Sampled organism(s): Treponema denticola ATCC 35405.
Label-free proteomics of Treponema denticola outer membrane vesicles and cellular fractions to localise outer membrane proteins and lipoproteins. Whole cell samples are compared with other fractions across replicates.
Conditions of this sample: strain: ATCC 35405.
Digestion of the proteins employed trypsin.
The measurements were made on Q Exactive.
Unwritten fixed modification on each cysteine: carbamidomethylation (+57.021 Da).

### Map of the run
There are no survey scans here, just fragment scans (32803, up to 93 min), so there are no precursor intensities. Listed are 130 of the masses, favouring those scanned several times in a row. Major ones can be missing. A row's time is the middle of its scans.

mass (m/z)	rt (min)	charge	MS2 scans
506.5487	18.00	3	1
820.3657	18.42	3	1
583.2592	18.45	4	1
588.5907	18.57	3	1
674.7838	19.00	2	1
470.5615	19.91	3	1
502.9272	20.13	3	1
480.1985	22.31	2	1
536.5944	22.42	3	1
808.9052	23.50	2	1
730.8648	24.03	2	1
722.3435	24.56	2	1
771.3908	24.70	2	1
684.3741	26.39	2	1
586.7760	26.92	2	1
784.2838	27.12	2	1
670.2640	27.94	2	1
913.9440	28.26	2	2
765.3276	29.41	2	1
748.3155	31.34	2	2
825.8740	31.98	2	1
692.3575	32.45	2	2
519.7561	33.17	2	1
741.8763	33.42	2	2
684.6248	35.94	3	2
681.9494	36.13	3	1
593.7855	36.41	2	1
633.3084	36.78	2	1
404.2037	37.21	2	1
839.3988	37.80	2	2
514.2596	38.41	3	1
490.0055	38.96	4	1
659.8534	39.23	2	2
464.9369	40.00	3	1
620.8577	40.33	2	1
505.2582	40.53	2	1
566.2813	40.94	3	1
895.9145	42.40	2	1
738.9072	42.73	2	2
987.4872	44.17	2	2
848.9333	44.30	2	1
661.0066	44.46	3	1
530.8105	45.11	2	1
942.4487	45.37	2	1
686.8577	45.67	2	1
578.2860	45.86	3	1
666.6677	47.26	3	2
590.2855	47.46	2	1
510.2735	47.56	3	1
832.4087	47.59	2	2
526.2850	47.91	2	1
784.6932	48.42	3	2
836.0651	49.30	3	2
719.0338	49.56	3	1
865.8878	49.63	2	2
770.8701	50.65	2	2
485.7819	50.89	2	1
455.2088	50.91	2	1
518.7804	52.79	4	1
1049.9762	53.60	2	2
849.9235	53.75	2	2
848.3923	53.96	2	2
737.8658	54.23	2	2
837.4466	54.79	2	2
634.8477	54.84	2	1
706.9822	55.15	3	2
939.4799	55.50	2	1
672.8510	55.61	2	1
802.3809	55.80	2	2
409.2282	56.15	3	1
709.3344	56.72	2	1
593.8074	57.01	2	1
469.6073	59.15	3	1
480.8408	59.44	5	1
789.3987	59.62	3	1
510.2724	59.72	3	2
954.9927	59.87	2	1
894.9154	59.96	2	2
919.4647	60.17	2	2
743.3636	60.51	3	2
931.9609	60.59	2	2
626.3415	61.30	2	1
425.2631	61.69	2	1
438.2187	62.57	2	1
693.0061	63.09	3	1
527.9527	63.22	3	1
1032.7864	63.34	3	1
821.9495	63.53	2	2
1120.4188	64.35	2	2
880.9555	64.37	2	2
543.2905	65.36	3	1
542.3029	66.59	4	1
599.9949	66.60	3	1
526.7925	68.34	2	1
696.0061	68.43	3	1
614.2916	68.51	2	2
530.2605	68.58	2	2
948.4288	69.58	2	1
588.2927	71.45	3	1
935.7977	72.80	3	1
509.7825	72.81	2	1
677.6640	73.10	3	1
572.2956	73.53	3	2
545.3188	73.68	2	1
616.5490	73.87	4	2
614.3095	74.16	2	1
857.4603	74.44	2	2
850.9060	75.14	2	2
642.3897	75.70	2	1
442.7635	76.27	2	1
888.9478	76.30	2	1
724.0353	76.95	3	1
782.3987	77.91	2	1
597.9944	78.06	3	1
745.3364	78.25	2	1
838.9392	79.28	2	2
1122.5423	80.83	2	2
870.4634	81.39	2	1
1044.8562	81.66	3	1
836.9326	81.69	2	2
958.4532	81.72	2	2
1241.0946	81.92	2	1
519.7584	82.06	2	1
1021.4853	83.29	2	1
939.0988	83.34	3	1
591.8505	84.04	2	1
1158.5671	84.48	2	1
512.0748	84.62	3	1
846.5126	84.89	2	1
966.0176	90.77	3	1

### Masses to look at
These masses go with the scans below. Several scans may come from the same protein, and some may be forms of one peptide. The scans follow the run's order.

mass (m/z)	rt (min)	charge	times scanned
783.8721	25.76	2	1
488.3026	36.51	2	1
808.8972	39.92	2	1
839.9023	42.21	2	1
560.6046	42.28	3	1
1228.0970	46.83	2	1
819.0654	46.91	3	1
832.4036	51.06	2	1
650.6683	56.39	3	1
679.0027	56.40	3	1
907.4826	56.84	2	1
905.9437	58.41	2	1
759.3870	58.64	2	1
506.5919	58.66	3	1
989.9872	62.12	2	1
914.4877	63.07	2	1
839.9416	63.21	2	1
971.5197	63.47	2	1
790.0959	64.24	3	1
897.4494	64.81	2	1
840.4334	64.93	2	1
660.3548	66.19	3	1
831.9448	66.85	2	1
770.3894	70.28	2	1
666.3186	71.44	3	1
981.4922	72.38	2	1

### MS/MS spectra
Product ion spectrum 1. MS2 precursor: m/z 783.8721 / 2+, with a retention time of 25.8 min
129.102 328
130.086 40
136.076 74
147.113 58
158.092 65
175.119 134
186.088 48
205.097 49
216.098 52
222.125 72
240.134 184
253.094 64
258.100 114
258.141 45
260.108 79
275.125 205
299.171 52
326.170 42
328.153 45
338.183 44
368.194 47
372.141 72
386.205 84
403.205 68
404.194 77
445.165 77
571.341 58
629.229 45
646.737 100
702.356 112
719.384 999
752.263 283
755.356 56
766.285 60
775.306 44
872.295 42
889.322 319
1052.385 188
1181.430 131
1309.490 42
Peak labels: none made
Candidate peptides: no peptide assigned

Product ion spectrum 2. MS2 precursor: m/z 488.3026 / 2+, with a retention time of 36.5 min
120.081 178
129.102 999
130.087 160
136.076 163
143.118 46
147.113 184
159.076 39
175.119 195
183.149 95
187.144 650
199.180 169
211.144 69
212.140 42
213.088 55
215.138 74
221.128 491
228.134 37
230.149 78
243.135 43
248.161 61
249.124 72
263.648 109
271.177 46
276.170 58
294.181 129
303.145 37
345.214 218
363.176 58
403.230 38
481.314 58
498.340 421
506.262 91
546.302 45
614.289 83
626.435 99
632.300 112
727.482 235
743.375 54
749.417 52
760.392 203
Peak labels:
- y1, 175.119
- y4, 498.340
- y5, 626.435
- y6, 727.482
- b2, 249.124
- y2-NH3, 271.177
- y4-NH3, 481.314
- a2, 221.128
- immonium F, 120.081
Candidate peptides:
1. TFTKPIIR | 99%

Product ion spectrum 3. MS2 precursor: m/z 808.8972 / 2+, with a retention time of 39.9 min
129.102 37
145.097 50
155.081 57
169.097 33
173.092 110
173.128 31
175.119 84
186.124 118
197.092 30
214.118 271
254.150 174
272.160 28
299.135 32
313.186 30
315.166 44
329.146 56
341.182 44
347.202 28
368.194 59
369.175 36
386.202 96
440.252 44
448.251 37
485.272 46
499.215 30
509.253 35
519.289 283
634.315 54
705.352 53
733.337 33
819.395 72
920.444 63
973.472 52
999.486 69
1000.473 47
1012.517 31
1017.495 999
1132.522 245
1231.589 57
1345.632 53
Peak labels:
- y1, 175.119
- y3, 347.202
- y4, 448.251
- y5, 519.289
- y6, 634.315
- y7, 705.352
- y8, 819.395
- y9, 920.444
- y10, 1017.495
- y10^2, 509.253
- y11, 1132.522
- y12, 1231.589
- y13, 1345.632
- b2, 173.092
- b3, 272.160
- b4, 386.202
- b5, 485.272
- y10-H2O, 999.486
- y10-NH3, 1000.473
- b2-H2O, 155.081
- b3-H2O, 254.150
- b4-H2O, 368.194
- b4-NH3, 369.175
- a2, 145.097
- internal VN-CO, 186.124
- internal VN, 214.118
- internal VNV, 313.186
- internal TVN, 315.166
- internal NVD, 329.146
- internal PTNAD, 499.215
Candidate peptides:
1. ATVNVDPTNADATATR | 99%

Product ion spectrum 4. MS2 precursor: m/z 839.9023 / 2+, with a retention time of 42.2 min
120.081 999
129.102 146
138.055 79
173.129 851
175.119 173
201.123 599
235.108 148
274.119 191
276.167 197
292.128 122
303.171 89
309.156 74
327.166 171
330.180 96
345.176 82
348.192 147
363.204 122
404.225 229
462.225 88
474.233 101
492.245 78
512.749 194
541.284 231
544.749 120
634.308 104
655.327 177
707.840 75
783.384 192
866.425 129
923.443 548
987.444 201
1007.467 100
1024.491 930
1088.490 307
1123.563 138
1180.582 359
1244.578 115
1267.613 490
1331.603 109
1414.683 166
Peak labels:
- y1, 175.119
- y2, 276.167
- y3, 404.225
- y4, 541.284
- y5, 655.327
- y6, 783.384
- y8, 987.444
- y9, 1088.490
- y9^2, 544.749
- y11, 1244.578
- y12, 1331.603
- b2, 201.123
- b3, 348.192
- b5, 492.245
- y7-CH4SO, 866.425
- y8-CH4SO, 923.443
- y9-CH4SO, 1024.491
- y9-CH4SO^2, 512.749
- y10-CH4SO, 1123.563
- y11-CH4SO, 1180.582
- y12-CH4SO, 1267.613
- y13-CH4SO, 1414.683
- b3-H2O, 330.180
- b5-H2O, 474.233
- a2, 173.129
- internal FS, 235.108
- internal FSG-H2O, 274.119
- internal FSG, 292.128
- internal SGVT, 345.176
- immonium F, 120.081
Candidate peptides:
1. SLFSGVTGM(+15.99)QNHQTR | 99%

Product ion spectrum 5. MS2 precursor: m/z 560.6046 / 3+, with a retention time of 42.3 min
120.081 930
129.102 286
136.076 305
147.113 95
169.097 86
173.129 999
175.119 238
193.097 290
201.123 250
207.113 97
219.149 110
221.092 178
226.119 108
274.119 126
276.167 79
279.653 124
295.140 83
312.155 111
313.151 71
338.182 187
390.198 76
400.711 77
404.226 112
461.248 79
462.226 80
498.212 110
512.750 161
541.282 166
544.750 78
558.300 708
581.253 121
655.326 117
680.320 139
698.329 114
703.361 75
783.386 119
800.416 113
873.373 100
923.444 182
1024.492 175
Peak labels:
- y1, 175.119
- y2, 276.167
- y3, 404.226
- y4, 541.282
- y5, 655.326
- y6, 783.386
- y9^2, 544.750
- b2, 201.123
- y8-CH4SO, 923.444
- y9-CH4SO, 1024.492
- y9-CH4SO^2, 512.750
- a2, 173.129
- immonium F, 120.081
Candidate peptides:
1. SLFSGVTGM(+15.99)QNHQTR selected as M+1 | 99%

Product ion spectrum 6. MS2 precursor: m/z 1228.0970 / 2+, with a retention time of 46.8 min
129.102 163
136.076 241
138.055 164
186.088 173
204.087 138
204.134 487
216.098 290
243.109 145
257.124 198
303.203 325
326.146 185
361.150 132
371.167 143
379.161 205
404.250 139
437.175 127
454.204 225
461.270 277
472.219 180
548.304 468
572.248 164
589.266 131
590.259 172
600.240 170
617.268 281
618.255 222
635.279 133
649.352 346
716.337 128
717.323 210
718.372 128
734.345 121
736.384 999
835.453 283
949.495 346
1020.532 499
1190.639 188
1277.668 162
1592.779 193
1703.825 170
Peak labels:
- y2, 204.134
- y3, 303.203
- y4, 404.250
- y5, 461.270
- y6, 548.304
- y7, 649.352
- y8, 736.384
- y9, 835.453
- y10, 949.495
- y11, 1020.532
- y13, 1190.639
- y14, 1277.668
- y17, 1592.779
- b3, 257.124
- b4, 371.167
- b5, 472.219
- b6, 635.279
- b7, 734.345
- y1-H2O, 129.102
- y8-H2O, 718.372
- y18-NH3, 1703.825
- b5-H2O, 454.204
- b6-H2O, 617.268
- b6-NH3, 618.255
- b7-H2O, 716.337
- b7-NH3, 717.323
- internal GQ, 186.088
- internal NT, 216.098
- internal QN, 243.109
- internal NTY-H2O, 361.150
- internal NTY, 379.161
- immonium Y, 136.076
Candidate peptides:
1. AGQNTYVQSNNSGIANVSTSGTVGK selected as M+1 | 99%

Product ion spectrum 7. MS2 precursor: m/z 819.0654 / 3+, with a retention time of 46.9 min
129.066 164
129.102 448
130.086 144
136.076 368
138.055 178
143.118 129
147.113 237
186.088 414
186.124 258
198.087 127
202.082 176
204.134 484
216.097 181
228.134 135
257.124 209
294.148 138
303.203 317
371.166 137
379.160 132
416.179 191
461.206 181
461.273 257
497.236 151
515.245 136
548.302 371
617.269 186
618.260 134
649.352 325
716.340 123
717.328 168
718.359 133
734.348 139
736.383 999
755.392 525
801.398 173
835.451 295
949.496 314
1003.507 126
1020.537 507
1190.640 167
Peak labels:
- y1, 147.113
- y2, 204.134
- y3, 303.203
- y5, 461.273
- y6, 548.302
- y7, 649.352
- y8, 736.383
- y9, 835.451
- y10, 949.496
- y11, 1020.537
- y13, 1190.640
- b2, 129.066
- b3, 257.124
- b4, 371.166
- b7, 734.348
- y1-H2O, 129.102
- y1-NH3, 130.086
- y2-H2O, 186.124
- y11-NH3, 1003.507
- b6-H2O, 617.269
- b7-H2O, 716.340
- internal GQ, 186.088
- internal NT-H2O, 198.087
- internal SN, 202.082
- internal NT, 216.097
- internal VQ, 228.134
- internal NTY, 379.160
- immonium Y, 136.076
Candidate peptides:
1. AGQNTYVQSNNSGIANVSTSGTVGK selected as M+1 | 80%
2. AGQNTYVQSN(+0.98)NSGIANVSTSGTVGK | 10%
3. AGQNTYVQSNN(+0.98)SGIANVSTSGTVGK | 5%

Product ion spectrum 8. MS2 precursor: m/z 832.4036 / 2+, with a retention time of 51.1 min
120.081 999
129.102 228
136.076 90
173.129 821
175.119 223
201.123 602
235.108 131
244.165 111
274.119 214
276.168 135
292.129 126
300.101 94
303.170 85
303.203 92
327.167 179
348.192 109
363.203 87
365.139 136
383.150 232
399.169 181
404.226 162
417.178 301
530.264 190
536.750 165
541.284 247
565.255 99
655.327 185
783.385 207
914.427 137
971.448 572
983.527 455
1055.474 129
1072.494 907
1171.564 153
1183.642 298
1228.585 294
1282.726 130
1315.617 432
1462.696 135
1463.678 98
Peak labels:
- y1, 175.119
- y2, 276.168
- y3, 404.226
- y4, 541.284
- y5, 655.327
- y6, 783.385
- y7, 914.427
- y8, 971.448
- y9, 1072.494
- y9^2, 536.750
- y10, 1171.564
- y11, 1228.585
- y12, 1315.617
- y13, 1462.696
- b2, 201.123
- b3, 348.192
- y9-NH3, 1055.474
- a2, 173.129
- internal FS, 235.108
- internal FSG-H2O, 274.119
- internal FSG, 292.129
- immonium F, 120.081
Candidate peptides:
1. SLFSGVTGMQNHQTR selected as M+1 | 99%

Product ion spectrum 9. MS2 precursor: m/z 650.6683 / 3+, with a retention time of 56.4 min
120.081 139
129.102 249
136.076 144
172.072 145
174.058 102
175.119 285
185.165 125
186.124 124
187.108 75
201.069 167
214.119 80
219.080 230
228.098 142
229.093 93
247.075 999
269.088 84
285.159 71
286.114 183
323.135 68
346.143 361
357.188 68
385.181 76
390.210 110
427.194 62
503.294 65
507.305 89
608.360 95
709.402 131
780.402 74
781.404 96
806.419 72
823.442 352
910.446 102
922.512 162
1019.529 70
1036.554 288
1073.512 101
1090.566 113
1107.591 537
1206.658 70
Peak labels:
- y1, 175.119
- y4, 507.305
- y6, 709.402
- y7, 823.442
- y8, 922.512
- y9, 1036.554
- y10, 1107.591
- y11, 1206.658
- b2, 247.075
- b3, 346.143
- y7-NH3, 806.419
- y9-NH3, 1019.529
- y10-NH3, 1090.566
- a2, 219.080
- internal GN, 172.072
- internal NV-CO, 186.124
- internal NV, 214.119
- internal NN, 229.093
- internal GNN, 286.114
- internal GNNV, 385.181
- immonium F, 120.081
Candidate peptides:
1. MDVIGNNVANVNTTGFKR | 99%

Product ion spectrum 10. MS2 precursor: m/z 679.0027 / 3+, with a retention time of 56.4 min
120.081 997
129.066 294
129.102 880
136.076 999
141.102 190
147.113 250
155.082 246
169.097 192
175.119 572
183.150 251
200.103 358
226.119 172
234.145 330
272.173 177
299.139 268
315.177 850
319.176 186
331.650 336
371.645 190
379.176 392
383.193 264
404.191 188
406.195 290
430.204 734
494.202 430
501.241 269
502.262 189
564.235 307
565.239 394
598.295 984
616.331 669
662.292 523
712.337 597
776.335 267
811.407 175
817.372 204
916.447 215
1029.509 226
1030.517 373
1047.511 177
Peak labels:
- y1, 175.119
- y3, 379.176
- y4, 494.202
- y5, 565.239
- y6, 662.292
- y6^2, 331.650
- y7, 776.335
- b2, 129.066
- b3, 200.103
- b5, 404.191
- b11, 1047.511
- y3-CH4SO, 315.177
- y4-CH4SO, 430.204
- y5-CH4SO, 501.241
- y6-CH4SO, 598.295
- y7-CH4SO, 712.337
- y8-CH4SO, 811.407
- b11-H2O, 1029.509
- immonium F, 120.081
Candidate peptides:
1. AGAFGIDKEGTLVNPAN(+0.98)GM(+15.99)R | 99%

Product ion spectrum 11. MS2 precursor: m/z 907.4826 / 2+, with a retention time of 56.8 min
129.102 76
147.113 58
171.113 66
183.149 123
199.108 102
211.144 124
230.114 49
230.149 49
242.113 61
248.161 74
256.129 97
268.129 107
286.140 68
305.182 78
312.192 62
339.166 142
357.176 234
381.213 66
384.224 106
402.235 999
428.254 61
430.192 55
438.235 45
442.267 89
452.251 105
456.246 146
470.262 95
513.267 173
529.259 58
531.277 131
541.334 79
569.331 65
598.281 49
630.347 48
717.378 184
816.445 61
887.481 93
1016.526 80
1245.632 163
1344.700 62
Peak labels:
- y1, 147.113
- y2, 248.161
- y3, 305.182
- y4, 402.235
- y5, 531.277
- y6, 630.347
- y7, 717.378
- y8, 816.445
- y9, 887.481
- y10, 1016.526
- y12, 1245.632
- y13, 1344.700
- b2, 211.144
- b3, 312.192
- b5, 470.262
- b6, 569.331
- y1-H2O, 129.102
- y2-H2O, 230.149
- y4-H2O, 384.224
- y5-H2O, 513.267
- b4-H2O, 381.213
- b5-H2O, 452.251
- a2, 183.149
- a5, 442.267
- a6, 541.334
- internal AV, 171.113
- internal PT, 199.108
- internal TQ, 230.114
- internal PGT, 256.129
- internal PTS-H2O, 268.129
- internal PTS, 286.140
- internal PTSA, 357.176
- internal TQEA, 430.192
- internal PTSAV, 456.246
Candidate peptides:
1. LPTSAVTQEAVSVEPGTK | 99%

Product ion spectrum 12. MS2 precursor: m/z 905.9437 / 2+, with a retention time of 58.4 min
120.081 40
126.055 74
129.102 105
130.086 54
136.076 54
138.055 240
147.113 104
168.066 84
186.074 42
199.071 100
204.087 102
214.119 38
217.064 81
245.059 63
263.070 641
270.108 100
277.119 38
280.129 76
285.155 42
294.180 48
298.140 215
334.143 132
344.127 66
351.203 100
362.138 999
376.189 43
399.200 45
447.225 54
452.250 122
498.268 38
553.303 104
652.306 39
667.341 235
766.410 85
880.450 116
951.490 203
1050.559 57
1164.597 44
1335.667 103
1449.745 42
Peak labels:
- y1, 147.113
- y2, 294.180
- y3, 351.203
- y4, 452.250
- y5, 553.303
- y6, 667.341
- y7, 766.410
- y8, 880.450
- y9, 951.490
- y10, 1050.559
- y11, 1164.597
- y13, 1335.667
- b2, 263.070
- b3, 362.138
- y1-H2O, 129.102
- y1-NH3, 130.086
- b2-CH4SO, 199.071
- b2-H2O, 245.059
- b3-CH4SO, 298.140
- b3-H2O, 344.127
- a3, 334.143
- internal NV, 214.119
- internal IGN, 285.155
- internal IGNN, 399.200
- immonium F, 120.081
Candidate peptides:
1. M(+15.99)DVIGNNVANVNTTGFK selected as M+1 | 99%

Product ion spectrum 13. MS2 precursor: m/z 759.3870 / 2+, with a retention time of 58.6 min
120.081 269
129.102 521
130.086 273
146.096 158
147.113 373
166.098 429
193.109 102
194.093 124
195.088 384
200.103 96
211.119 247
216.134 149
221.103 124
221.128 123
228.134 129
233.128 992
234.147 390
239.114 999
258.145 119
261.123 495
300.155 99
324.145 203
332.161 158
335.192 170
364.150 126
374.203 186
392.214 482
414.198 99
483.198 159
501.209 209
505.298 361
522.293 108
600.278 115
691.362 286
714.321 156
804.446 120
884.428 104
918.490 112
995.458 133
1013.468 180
Peak labels:
- y1, 147.113
- y2, 234.147
- y3, 335.192
- y4, 392.214
- y5, 505.298
- y7, 691.362
- y8, 804.446
- y9, 918.490
- b2, 239.114
- b4, 501.209
- b5, 600.278
- b6, 714.321
- b8, 884.428
- b9, 1013.468
- y1-H2O, 129.102
- y1-NH3, 130.086
- y2-H2O, 216.134
- y4-H2O, 374.203
- b2-H2O, 221.103
- b4-H2O, 483.198
- b9-H2O, 995.458
- a2, 211.119
- internal NL, 228.134
- internal LGE, 300.155
- internal TFD, 364.150
- internal NLGE, 414.198
- immonium F, 120.081
Candidate peptides:
1. HTFDVNLGEIGTSK | 99%

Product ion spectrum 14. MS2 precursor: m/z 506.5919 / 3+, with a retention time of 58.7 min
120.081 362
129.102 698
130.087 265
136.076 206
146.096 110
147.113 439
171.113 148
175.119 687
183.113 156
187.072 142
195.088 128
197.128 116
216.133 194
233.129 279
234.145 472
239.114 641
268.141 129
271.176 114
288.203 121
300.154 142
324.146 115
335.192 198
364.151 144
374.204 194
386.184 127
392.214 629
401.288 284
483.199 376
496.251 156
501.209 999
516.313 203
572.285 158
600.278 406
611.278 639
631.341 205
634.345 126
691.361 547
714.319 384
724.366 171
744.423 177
Same neutral mass as scan 13, in a different charge state and at about the same time. The peaks in common include scan 13's b4, b5, b6, y1, y2, y3, y4 and y7.
Peak labels:
- y1, 147.113
- y2, 234.145
- y3, 335.192
- y4, 392.214
- y6, 634.345
- y7, 691.361
- b2, 239.114
- b3, 386.184
- b4, 501.209
- b5, 600.278
- b6, 714.319
- y1-H2O, 129.102
- y1-NH3, 130.087
- y2-H2O, 216.133
- y4-H2O, 374.204
- b4-H2O, 483.199
- a5, 572.285
- internal LG, 171.113
- internal GE, 187.072
- internal LGE, 300.154
- internal TFD, 364.151
- immonium F, 120.081
Candidate peptides:
1. HTFDVNLGEIGTSK | 99%

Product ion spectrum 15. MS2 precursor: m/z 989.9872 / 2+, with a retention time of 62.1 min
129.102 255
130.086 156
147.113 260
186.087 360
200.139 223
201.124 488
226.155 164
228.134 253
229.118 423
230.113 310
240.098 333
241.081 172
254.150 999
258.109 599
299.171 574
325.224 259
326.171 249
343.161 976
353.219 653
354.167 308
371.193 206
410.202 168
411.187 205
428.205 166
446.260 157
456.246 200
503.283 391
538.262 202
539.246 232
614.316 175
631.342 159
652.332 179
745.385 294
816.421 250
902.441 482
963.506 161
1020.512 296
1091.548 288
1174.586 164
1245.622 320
Peak labels:
- y1, 147.113
- y4, 446.260
- y5, 503.283
- y6, 631.342
- y7, 745.385
- y8, 816.421
- y10, 1020.512
- y11, 1091.548
- b2, 258.109
- b3, 371.193
- y1-H2O, 129.102
- y1-NH3, 130.086
- y6-NH3, 614.316
- y12-CH4SO, 1174.586
- y13-CH4SO, 1245.622
- b2-H2O, 240.098
- b2-NH3, 241.081
- b3-NH3, 354.167
- b4-H2O, 410.202
- b4-NH3, 411.187
- b5-H2O, 538.262
- b5-NH3, 539.246
- b6-NH3, 652.332
- a2, 230.113
- internal GQ, 186.087
- internal GGL, 228.134
- internal IGQ, 299.171
Candidate peptides:
1. QEIGQIAM(+15.99)AGFANQGGLEK selected as M+1 | 99%

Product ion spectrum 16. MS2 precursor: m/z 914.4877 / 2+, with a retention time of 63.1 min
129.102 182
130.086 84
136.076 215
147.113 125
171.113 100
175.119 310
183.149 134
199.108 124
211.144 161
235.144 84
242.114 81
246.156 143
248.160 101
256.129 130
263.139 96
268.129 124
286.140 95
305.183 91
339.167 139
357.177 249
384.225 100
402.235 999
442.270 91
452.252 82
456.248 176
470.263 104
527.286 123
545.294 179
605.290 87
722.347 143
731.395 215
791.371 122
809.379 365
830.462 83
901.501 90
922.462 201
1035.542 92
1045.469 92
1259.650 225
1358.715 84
Against scan 11, the neutral mass is about 14.01 Da heavier. Recurring here: that scan's b2, b5, y1, y2, y3 and y4. Shifted by that mass: scan 11's y5 to 545.294, y7 to 731.395, y8 to 830.462, y9 to 901.501, y12 to 1259.650.
Peak labels:
- y1, 147.113
- y2, 248.160
- y3, 305.183
- y4, 402.235
- y5, 545.294
- y7, 731.395
- y8, 830.462
- y9, 901.501
- y12, 1259.650
- y13, 1358.715
- b2, 211.144
- b5, 470.263
- y1-H2O, 129.102
- y1-NH3, 130.086
- y4-H2O, 384.225
- y5-H2O, 527.286
- b5-H2O, 452.252
- a2, 183.149
- a5, 442.270
- internal AV, 171.113
- internal PT, 199.108
- internal PGT, 256.129
- internal PTS-H2O, 268.129
- internal PTS, 286.140
- internal PTSA, 357.177
- internal PTSAV, 456.248
Candidate peptides:
1. LPTSAVTQEAVSVE(+14.02)PGTK | 90%

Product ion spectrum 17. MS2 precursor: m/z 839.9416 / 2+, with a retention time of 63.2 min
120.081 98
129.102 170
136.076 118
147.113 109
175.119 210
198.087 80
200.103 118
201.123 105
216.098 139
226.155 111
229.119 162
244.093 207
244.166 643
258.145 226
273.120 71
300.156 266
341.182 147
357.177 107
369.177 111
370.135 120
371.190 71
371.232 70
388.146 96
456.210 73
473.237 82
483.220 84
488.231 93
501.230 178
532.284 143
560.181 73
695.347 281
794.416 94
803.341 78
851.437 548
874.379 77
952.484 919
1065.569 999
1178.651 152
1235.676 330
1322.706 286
Peak labels:
- y1, 175.119
- y5, 532.284
- y6, 695.347
- y7, 794.416
- y8, 851.437
- y9, 952.484
- y10, 1065.569
- y11, 1178.651
- y12, 1235.676
- y13, 1322.706
- b2, 229.119
- b3, 357.177
- b5, 501.230
- b5-H2O, 483.220
- a2, 201.123
- a5, 473.237
- internal QS-H2O, 198.087
- internal QS, 216.098
- internal DQ, 244.093
- internal SGI, 258.145
- internal QSG, 273.120
- internal SGII, 371.232
- internal DQSG, 388.146
- immonium Y, 136.076
Candidate peptides:
1. IDQSGIITGVYSNGVR | 99%

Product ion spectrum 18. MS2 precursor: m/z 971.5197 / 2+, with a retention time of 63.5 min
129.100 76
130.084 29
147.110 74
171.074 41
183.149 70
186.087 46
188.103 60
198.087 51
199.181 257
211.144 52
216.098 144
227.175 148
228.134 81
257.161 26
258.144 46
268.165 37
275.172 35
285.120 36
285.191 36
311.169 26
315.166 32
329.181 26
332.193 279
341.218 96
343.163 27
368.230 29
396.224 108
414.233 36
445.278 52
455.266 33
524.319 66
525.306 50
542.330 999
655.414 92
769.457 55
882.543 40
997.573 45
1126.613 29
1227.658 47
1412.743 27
Peak labels:
- y1, 147.110
- y2, 275.172
- y3, 332.193
- y4, 445.278
- y5, 542.330
- y6, 655.414
- y7, 769.457
- y8, 882.543
- y9, 997.573
- y10, 1126.613
- y11, 1227.658
- y13, 1412.743
- b2, 227.175
- b3, 341.218
- y2-H2O, 257.161
- y2-NH3, 258.144
- y3-NH3, 315.166
- y5-NH3, 525.306
- a2, 199.181
- internal IP-CO, 183.149
- internal GQ, 186.087
- internal NT-CO, 188.103
- internal NT-H2O, 198.087
- internal IP, 211.144
- internal NT, 216.098
- internal IN, 228.134
- internal PIG, 268.165
- internal INT-H2O, 311.169
- internal INT, 329.181
- internal DLN, 343.163
- internal PIGQ, 396.224
Candidate peptides:
1. IINTSGQTEDLNIPIGQK selected as M+1 | 99%

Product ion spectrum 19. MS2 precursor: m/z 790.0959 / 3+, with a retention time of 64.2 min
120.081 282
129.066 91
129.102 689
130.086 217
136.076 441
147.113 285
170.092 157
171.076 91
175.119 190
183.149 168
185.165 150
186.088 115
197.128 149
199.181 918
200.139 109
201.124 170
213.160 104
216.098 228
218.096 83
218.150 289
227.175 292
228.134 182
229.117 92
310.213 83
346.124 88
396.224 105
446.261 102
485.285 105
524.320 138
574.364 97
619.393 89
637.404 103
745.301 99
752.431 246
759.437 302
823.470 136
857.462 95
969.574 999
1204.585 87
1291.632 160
Peak labels:
- y1, 147.113
- y2, 218.150
- y4, 446.261
- y7, 759.437
- y9, 969.574
- y9^2, 485.285
- b2, 227.175
- y1-H2O, 129.102
- y1-NH3, 130.086
- y2-H2O, 200.139
- y2-NH3, 201.124
- a2, 199.181
- internal GQ, 186.088
- internal NT, 216.098
- internal IN, 228.134
- internal DL, 229.117
- internal TED, 346.124
- internal PIGQ, 396.224
- internal PIGQK, 524.320
- internal PIGQKL, 637.404
Candidate peptides:
1. IINTSGQTEDLNIPIGQKLDAK | 90%

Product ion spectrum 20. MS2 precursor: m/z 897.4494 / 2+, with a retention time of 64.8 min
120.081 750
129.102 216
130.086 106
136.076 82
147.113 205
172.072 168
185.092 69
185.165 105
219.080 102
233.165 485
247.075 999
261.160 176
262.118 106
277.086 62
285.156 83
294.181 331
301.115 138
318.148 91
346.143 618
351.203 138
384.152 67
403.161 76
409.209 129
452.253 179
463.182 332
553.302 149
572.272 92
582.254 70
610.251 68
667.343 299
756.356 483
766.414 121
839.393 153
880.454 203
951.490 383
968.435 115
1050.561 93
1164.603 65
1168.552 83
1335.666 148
Relative to scan 9, the neutral mass is about 156.10 Da lighter. Shared peaks include scan 9's b2 and b3. Shifted by that mass: that scan's y4 to 351.203 (y3 here), y6 to 553.302 (y5 here), y7 to 667.343 (y6 here), y8 to 766.414 (y7 here), y9 to 880.454 (y8 here).
Peak labels:
- y1, 147.113
- y2, 294.181
- y3, 351.203
- y4, 452.253
- y5, 553.302
- y6, 667.343
- y7, 766.414
- y8, 880.454
- y9, 951.490
- y10, 1050.561
- y11, 1164.603
- y13, 1335.666
- b2, 247.075
- b3, 346.143
- y1-H2O, 129.102
- y1-NH3, 130.086
- a2, 219.080
- a3, 318.148
- internal GN, 172.072
- internal IGN, 285.156
- immonium F, 120.081
Candidate peptides:
1. MDVIGNNVANVNTTGFK | 99%

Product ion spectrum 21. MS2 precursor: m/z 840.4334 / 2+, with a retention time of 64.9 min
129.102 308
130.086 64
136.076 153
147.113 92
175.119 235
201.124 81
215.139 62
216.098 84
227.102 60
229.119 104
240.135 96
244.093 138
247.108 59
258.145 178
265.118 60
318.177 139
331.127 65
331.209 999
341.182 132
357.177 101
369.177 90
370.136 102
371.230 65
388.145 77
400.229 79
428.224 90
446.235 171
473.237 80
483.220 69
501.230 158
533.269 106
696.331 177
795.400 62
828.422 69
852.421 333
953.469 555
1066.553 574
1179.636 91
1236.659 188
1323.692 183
Compared with scan 17, the neutral mass is about 0.98 Da heavier. The peaks in common include scan 17's b2, b3, b5 and y1. Moved by the same mass: that scan's y5 to 533.269, y6 to 696.331, y7 to 795.400, y8 to 852.421, y9 to 953.469.
Peak labels:
- y1, 175.119
- y3, 331.209
- y4, 446.235
- y5, 533.269
- y6, 696.331
- y7, 795.400
- y8, 852.421
- y9, 953.469
- y10, 1066.553
- y11, 1179.636
- y12, 1236.659
- y13, 1323.692
- b2, 229.119
- b3, 357.177
- b5, 501.230
- y4-H2O, 428.224
- b5-H2O, 483.220
- a2, 201.124
- a5, 473.237
- internal IT, 215.139
- internal QS, 216.098
- internal SGI-H2O, 240.135
- internal DQ, 244.093
- internal SGI, 258.145
- internal DQS, 331.127
- internal SGII, 371.230
- internal DQSG, 388.145
- immonium Y, 136.076
Candidate peptides:
1. IDQSGIITGVYSN(+0.98)GVR | 99%

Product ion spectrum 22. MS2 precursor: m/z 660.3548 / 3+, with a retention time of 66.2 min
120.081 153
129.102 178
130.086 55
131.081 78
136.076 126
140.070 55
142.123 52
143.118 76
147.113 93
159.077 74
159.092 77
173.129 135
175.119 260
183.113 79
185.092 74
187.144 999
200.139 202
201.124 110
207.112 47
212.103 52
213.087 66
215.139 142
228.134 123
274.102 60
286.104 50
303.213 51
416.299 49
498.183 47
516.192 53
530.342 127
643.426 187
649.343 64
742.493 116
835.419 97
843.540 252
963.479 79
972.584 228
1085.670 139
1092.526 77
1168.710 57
Peak labels:
- y1, 175.119
- y2, 303.213
- y3, 416.299
- y4, 530.342
- y5, 643.426
- y6, 742.493
- y7, 843.540
- y8, 972.584
- y9, 1085.670
- b2, 215.139
- y3-NH3^2, 200.139
- y10-CH4SO, 1168.710
- a2, 187.144
- internal TV-CO, 173.129
- internal TV-H2O, 183.113
- internal TV, 201.124
- internal LN, 228.134
Candidate peptides:
1. TIQTSDTM(+15.99)LETVLNLKR | 99%

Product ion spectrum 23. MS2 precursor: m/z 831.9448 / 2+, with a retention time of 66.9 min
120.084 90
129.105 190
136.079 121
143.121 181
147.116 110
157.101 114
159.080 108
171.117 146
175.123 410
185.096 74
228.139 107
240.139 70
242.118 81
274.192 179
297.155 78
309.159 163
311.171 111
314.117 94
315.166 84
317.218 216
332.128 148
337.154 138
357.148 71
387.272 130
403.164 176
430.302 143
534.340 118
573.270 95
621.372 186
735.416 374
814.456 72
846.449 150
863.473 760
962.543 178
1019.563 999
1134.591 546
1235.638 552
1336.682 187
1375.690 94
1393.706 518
Peak labels:
- y3, 387.272
- y4, 534.340
- y5, 621.372
- y6, 735.416
- y7, 863.473
- y8, 962.543
- y9, 1019.563
- y10, 1134.591
- y11, 1235.638
- y12, 1336.682
- y13, 1393.706
- y7-NH3, 846.449
- y13-H2O, 1375.690
Candidate peptides:
1. VGIGTTDGVQNSFIVR | 99%

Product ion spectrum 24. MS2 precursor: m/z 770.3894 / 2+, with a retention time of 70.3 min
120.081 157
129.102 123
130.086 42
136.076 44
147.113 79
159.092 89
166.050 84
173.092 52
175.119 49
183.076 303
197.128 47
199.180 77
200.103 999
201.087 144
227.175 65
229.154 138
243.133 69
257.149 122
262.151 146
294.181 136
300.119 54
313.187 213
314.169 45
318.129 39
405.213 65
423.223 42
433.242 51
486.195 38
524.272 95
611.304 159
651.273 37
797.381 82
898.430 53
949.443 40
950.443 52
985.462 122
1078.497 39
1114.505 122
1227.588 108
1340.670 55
Peak labels:
- y1, 147.113
- y2, 294.181
- y3, 423.223
- y4, 524.272
- y5, 611.304
- y6, 797.381
- y7, 898.430
- y8, 985.462
- y9, 1114.505
- y10, 1227.588
- y11, 1340.670
- b2, 200.103
- b3, 313.187
- y1-H2O, 129.102
- y1-NH3, 130.086
- y3-H2O, 405.213
- b2-NH3, 183.076
- internal IL-CO, 199.180
- internal IL, 227.175
- internal LE, 243.133
- internal EST-H2O, 300.119
- internal EST, 318.129
- immonium F, 120.081
- immonium W, 159.092
Candidate peptides:
1. AQILESTWSTEFK | 99%

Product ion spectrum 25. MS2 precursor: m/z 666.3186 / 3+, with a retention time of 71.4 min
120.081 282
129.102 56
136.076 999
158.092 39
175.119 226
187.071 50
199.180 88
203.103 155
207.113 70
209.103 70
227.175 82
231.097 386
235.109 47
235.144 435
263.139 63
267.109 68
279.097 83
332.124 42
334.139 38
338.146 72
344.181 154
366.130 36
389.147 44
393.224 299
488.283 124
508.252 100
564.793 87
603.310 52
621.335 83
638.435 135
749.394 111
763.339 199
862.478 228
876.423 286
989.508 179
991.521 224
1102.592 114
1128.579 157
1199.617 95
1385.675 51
Peak labels:
- y1, 175.119
- y3, 393.224
- y4, 508.252
- y5, 621.335
- y6, 749.394
- y7, 862.478
- y8, 991.521
- y9, 1128.579
- y9^2, 564.793
- y10, 1199.617
- y12, 1385.675
- b2, 263.139
- y1-NH3, 158.092
- a2, 235.144
- internal GE, 187.071
- internal SF-CO, 207.113
- internal AH, 209.103
- internal SF, 235.109
- internal HE, 267.109
- internal YD, 279.097
- internal FGE, 334.139
- internal EAH, 338.146
- internal YDS, 366.130
- immonium F, 120.081
- immonium Y, 136.076
Candidate peptides:
1. VYDSFGEAHELQIDFAR | 99%

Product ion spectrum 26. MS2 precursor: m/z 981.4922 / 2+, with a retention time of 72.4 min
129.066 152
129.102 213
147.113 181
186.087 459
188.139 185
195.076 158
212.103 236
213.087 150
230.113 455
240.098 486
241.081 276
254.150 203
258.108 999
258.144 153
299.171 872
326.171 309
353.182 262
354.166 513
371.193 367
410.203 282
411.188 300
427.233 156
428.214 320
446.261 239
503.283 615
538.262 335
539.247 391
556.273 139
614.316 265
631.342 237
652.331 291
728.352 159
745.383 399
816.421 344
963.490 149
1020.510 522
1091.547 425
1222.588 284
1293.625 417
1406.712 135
Peak labels:
- y1, 147.113
- y4, 446.261
- y5, 503.283
- y6, 631.342
- y7, 745.383
- y8, 816.421
- y9, 963.490
- y10, 1020.510
- y11, 1091.547
- y12, 1222.588
- y13, 1293.625
- y14, 1406.712
- b2, 258.108
- b3, 371.193
- b4, 428.214
- b5, 556.273
- y1-H2O, 129.102
- y2-H2O, 258.144
- y6-NH3, 614.316
- y7-NH3, 728.352
- b2-H2O, 240.098
- b2-NH3, 241.081
- b3-H2O, 353.182
- b3-NH3, 354.166
- b4-H2O, 410.203
- b4-NH3, 411.188
- b5-H2O, 538.262
- b5-NH3, 539.247
- b6-NH3, 652.331
- a2, 230.113
- internal AG, 129.066
- internal GQ, 186.087
- internal IGQ, 299.171
Candidate peptides:
1. QEIGQIAMAGFANQGGLEK | 99%

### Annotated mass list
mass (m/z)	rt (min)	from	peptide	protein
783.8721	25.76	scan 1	unlabelled	-
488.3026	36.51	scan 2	TFTKPIIR	Membrane protein, putative (Q73PZ2)
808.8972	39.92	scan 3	ATVNVDPTNADATATR	flgE
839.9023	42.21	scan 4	SLFSGVTGM(+15.99)QNHQTR	flgE
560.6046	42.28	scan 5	SLFSGVTGM(+15.99)QNHQTR selected as M+1	flgE
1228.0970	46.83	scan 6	AGQNTYVQSNNSGIANVSTSGTVGK selected as M+1	flgE
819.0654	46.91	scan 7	AGQNTYVQSNNSGIANVSTSGTVGK selected as M+1 (uncertain)	flgE
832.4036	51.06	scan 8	SLFSGVTGMQNHQTR selected as M+1	flgE
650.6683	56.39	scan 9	MDVIGNNVANVNTTGFKR	flgE
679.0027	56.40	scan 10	AGAFGIDKEGTLVNPAN(+0.98)GM(+15.99)R	flgE
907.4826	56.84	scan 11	LPTSAVTQEAVSVEPGTK	Membrane protein, putative (Q73PZ2)
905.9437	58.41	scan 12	M(+15.99)DVIGNNVANVNTTGFK selected as M+1	flgE
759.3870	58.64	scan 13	HTFDVNLGEIGTSK	flgE
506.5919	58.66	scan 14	HTFDVNLGEIGTSK	flgE
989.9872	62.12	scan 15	QEIGQIAM(+15.99)AGFANQGGLEK selected as M+1	flgE
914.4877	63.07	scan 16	LPTSAVTQEAVSVE(+14.02)PGTK	Membrane protein, putative (Q73PZ2)
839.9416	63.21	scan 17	IDQSGIITGVYSNGVR	flgE
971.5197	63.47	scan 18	IINTSGQTEDLNIPIGQK selected as M+1	flgE
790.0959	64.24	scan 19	IINTSGQTEDLNIPIGQKLDAK	flgE
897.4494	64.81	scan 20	MDVIGNNVANVNTTGFK	flgE
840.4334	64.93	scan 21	IDQSGIITGVYSN(+0.98)GVR	flgE
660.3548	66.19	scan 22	TIQTSDTM(+15.99)LETVLNLKR	flgE
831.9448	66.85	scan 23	VGIGTTDGVQNSFIVR	flgE
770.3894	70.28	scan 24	AQILESTWSTEFK	flgE
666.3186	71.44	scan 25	VYDSFGEAHELQIDFAR	flgE
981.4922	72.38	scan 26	QEIGQIAMAGFANQGGLEK	flgE

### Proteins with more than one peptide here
- Scans 2, 11 and 16: 2 peptides of Membrane protein, putative (TDE_0653, Q73PZ2). These scans cover residues 9-16 and 94-111 of its 223 residues.
- Scans 3, 4, 5, 6, 7, 8, 9, 10, 12, 13, 14, 15, 17, 18, 19, 20, 21, 22, 23, 24, 25 and 26: 15 peptides of Flagellar hook protein FlgE (flgE, F7IUZ4). These scans cover residues 4-36, 115-134, 148-169, 194-223, 233-264, 310-323, 353-412 and 447-463 of its 463 residues.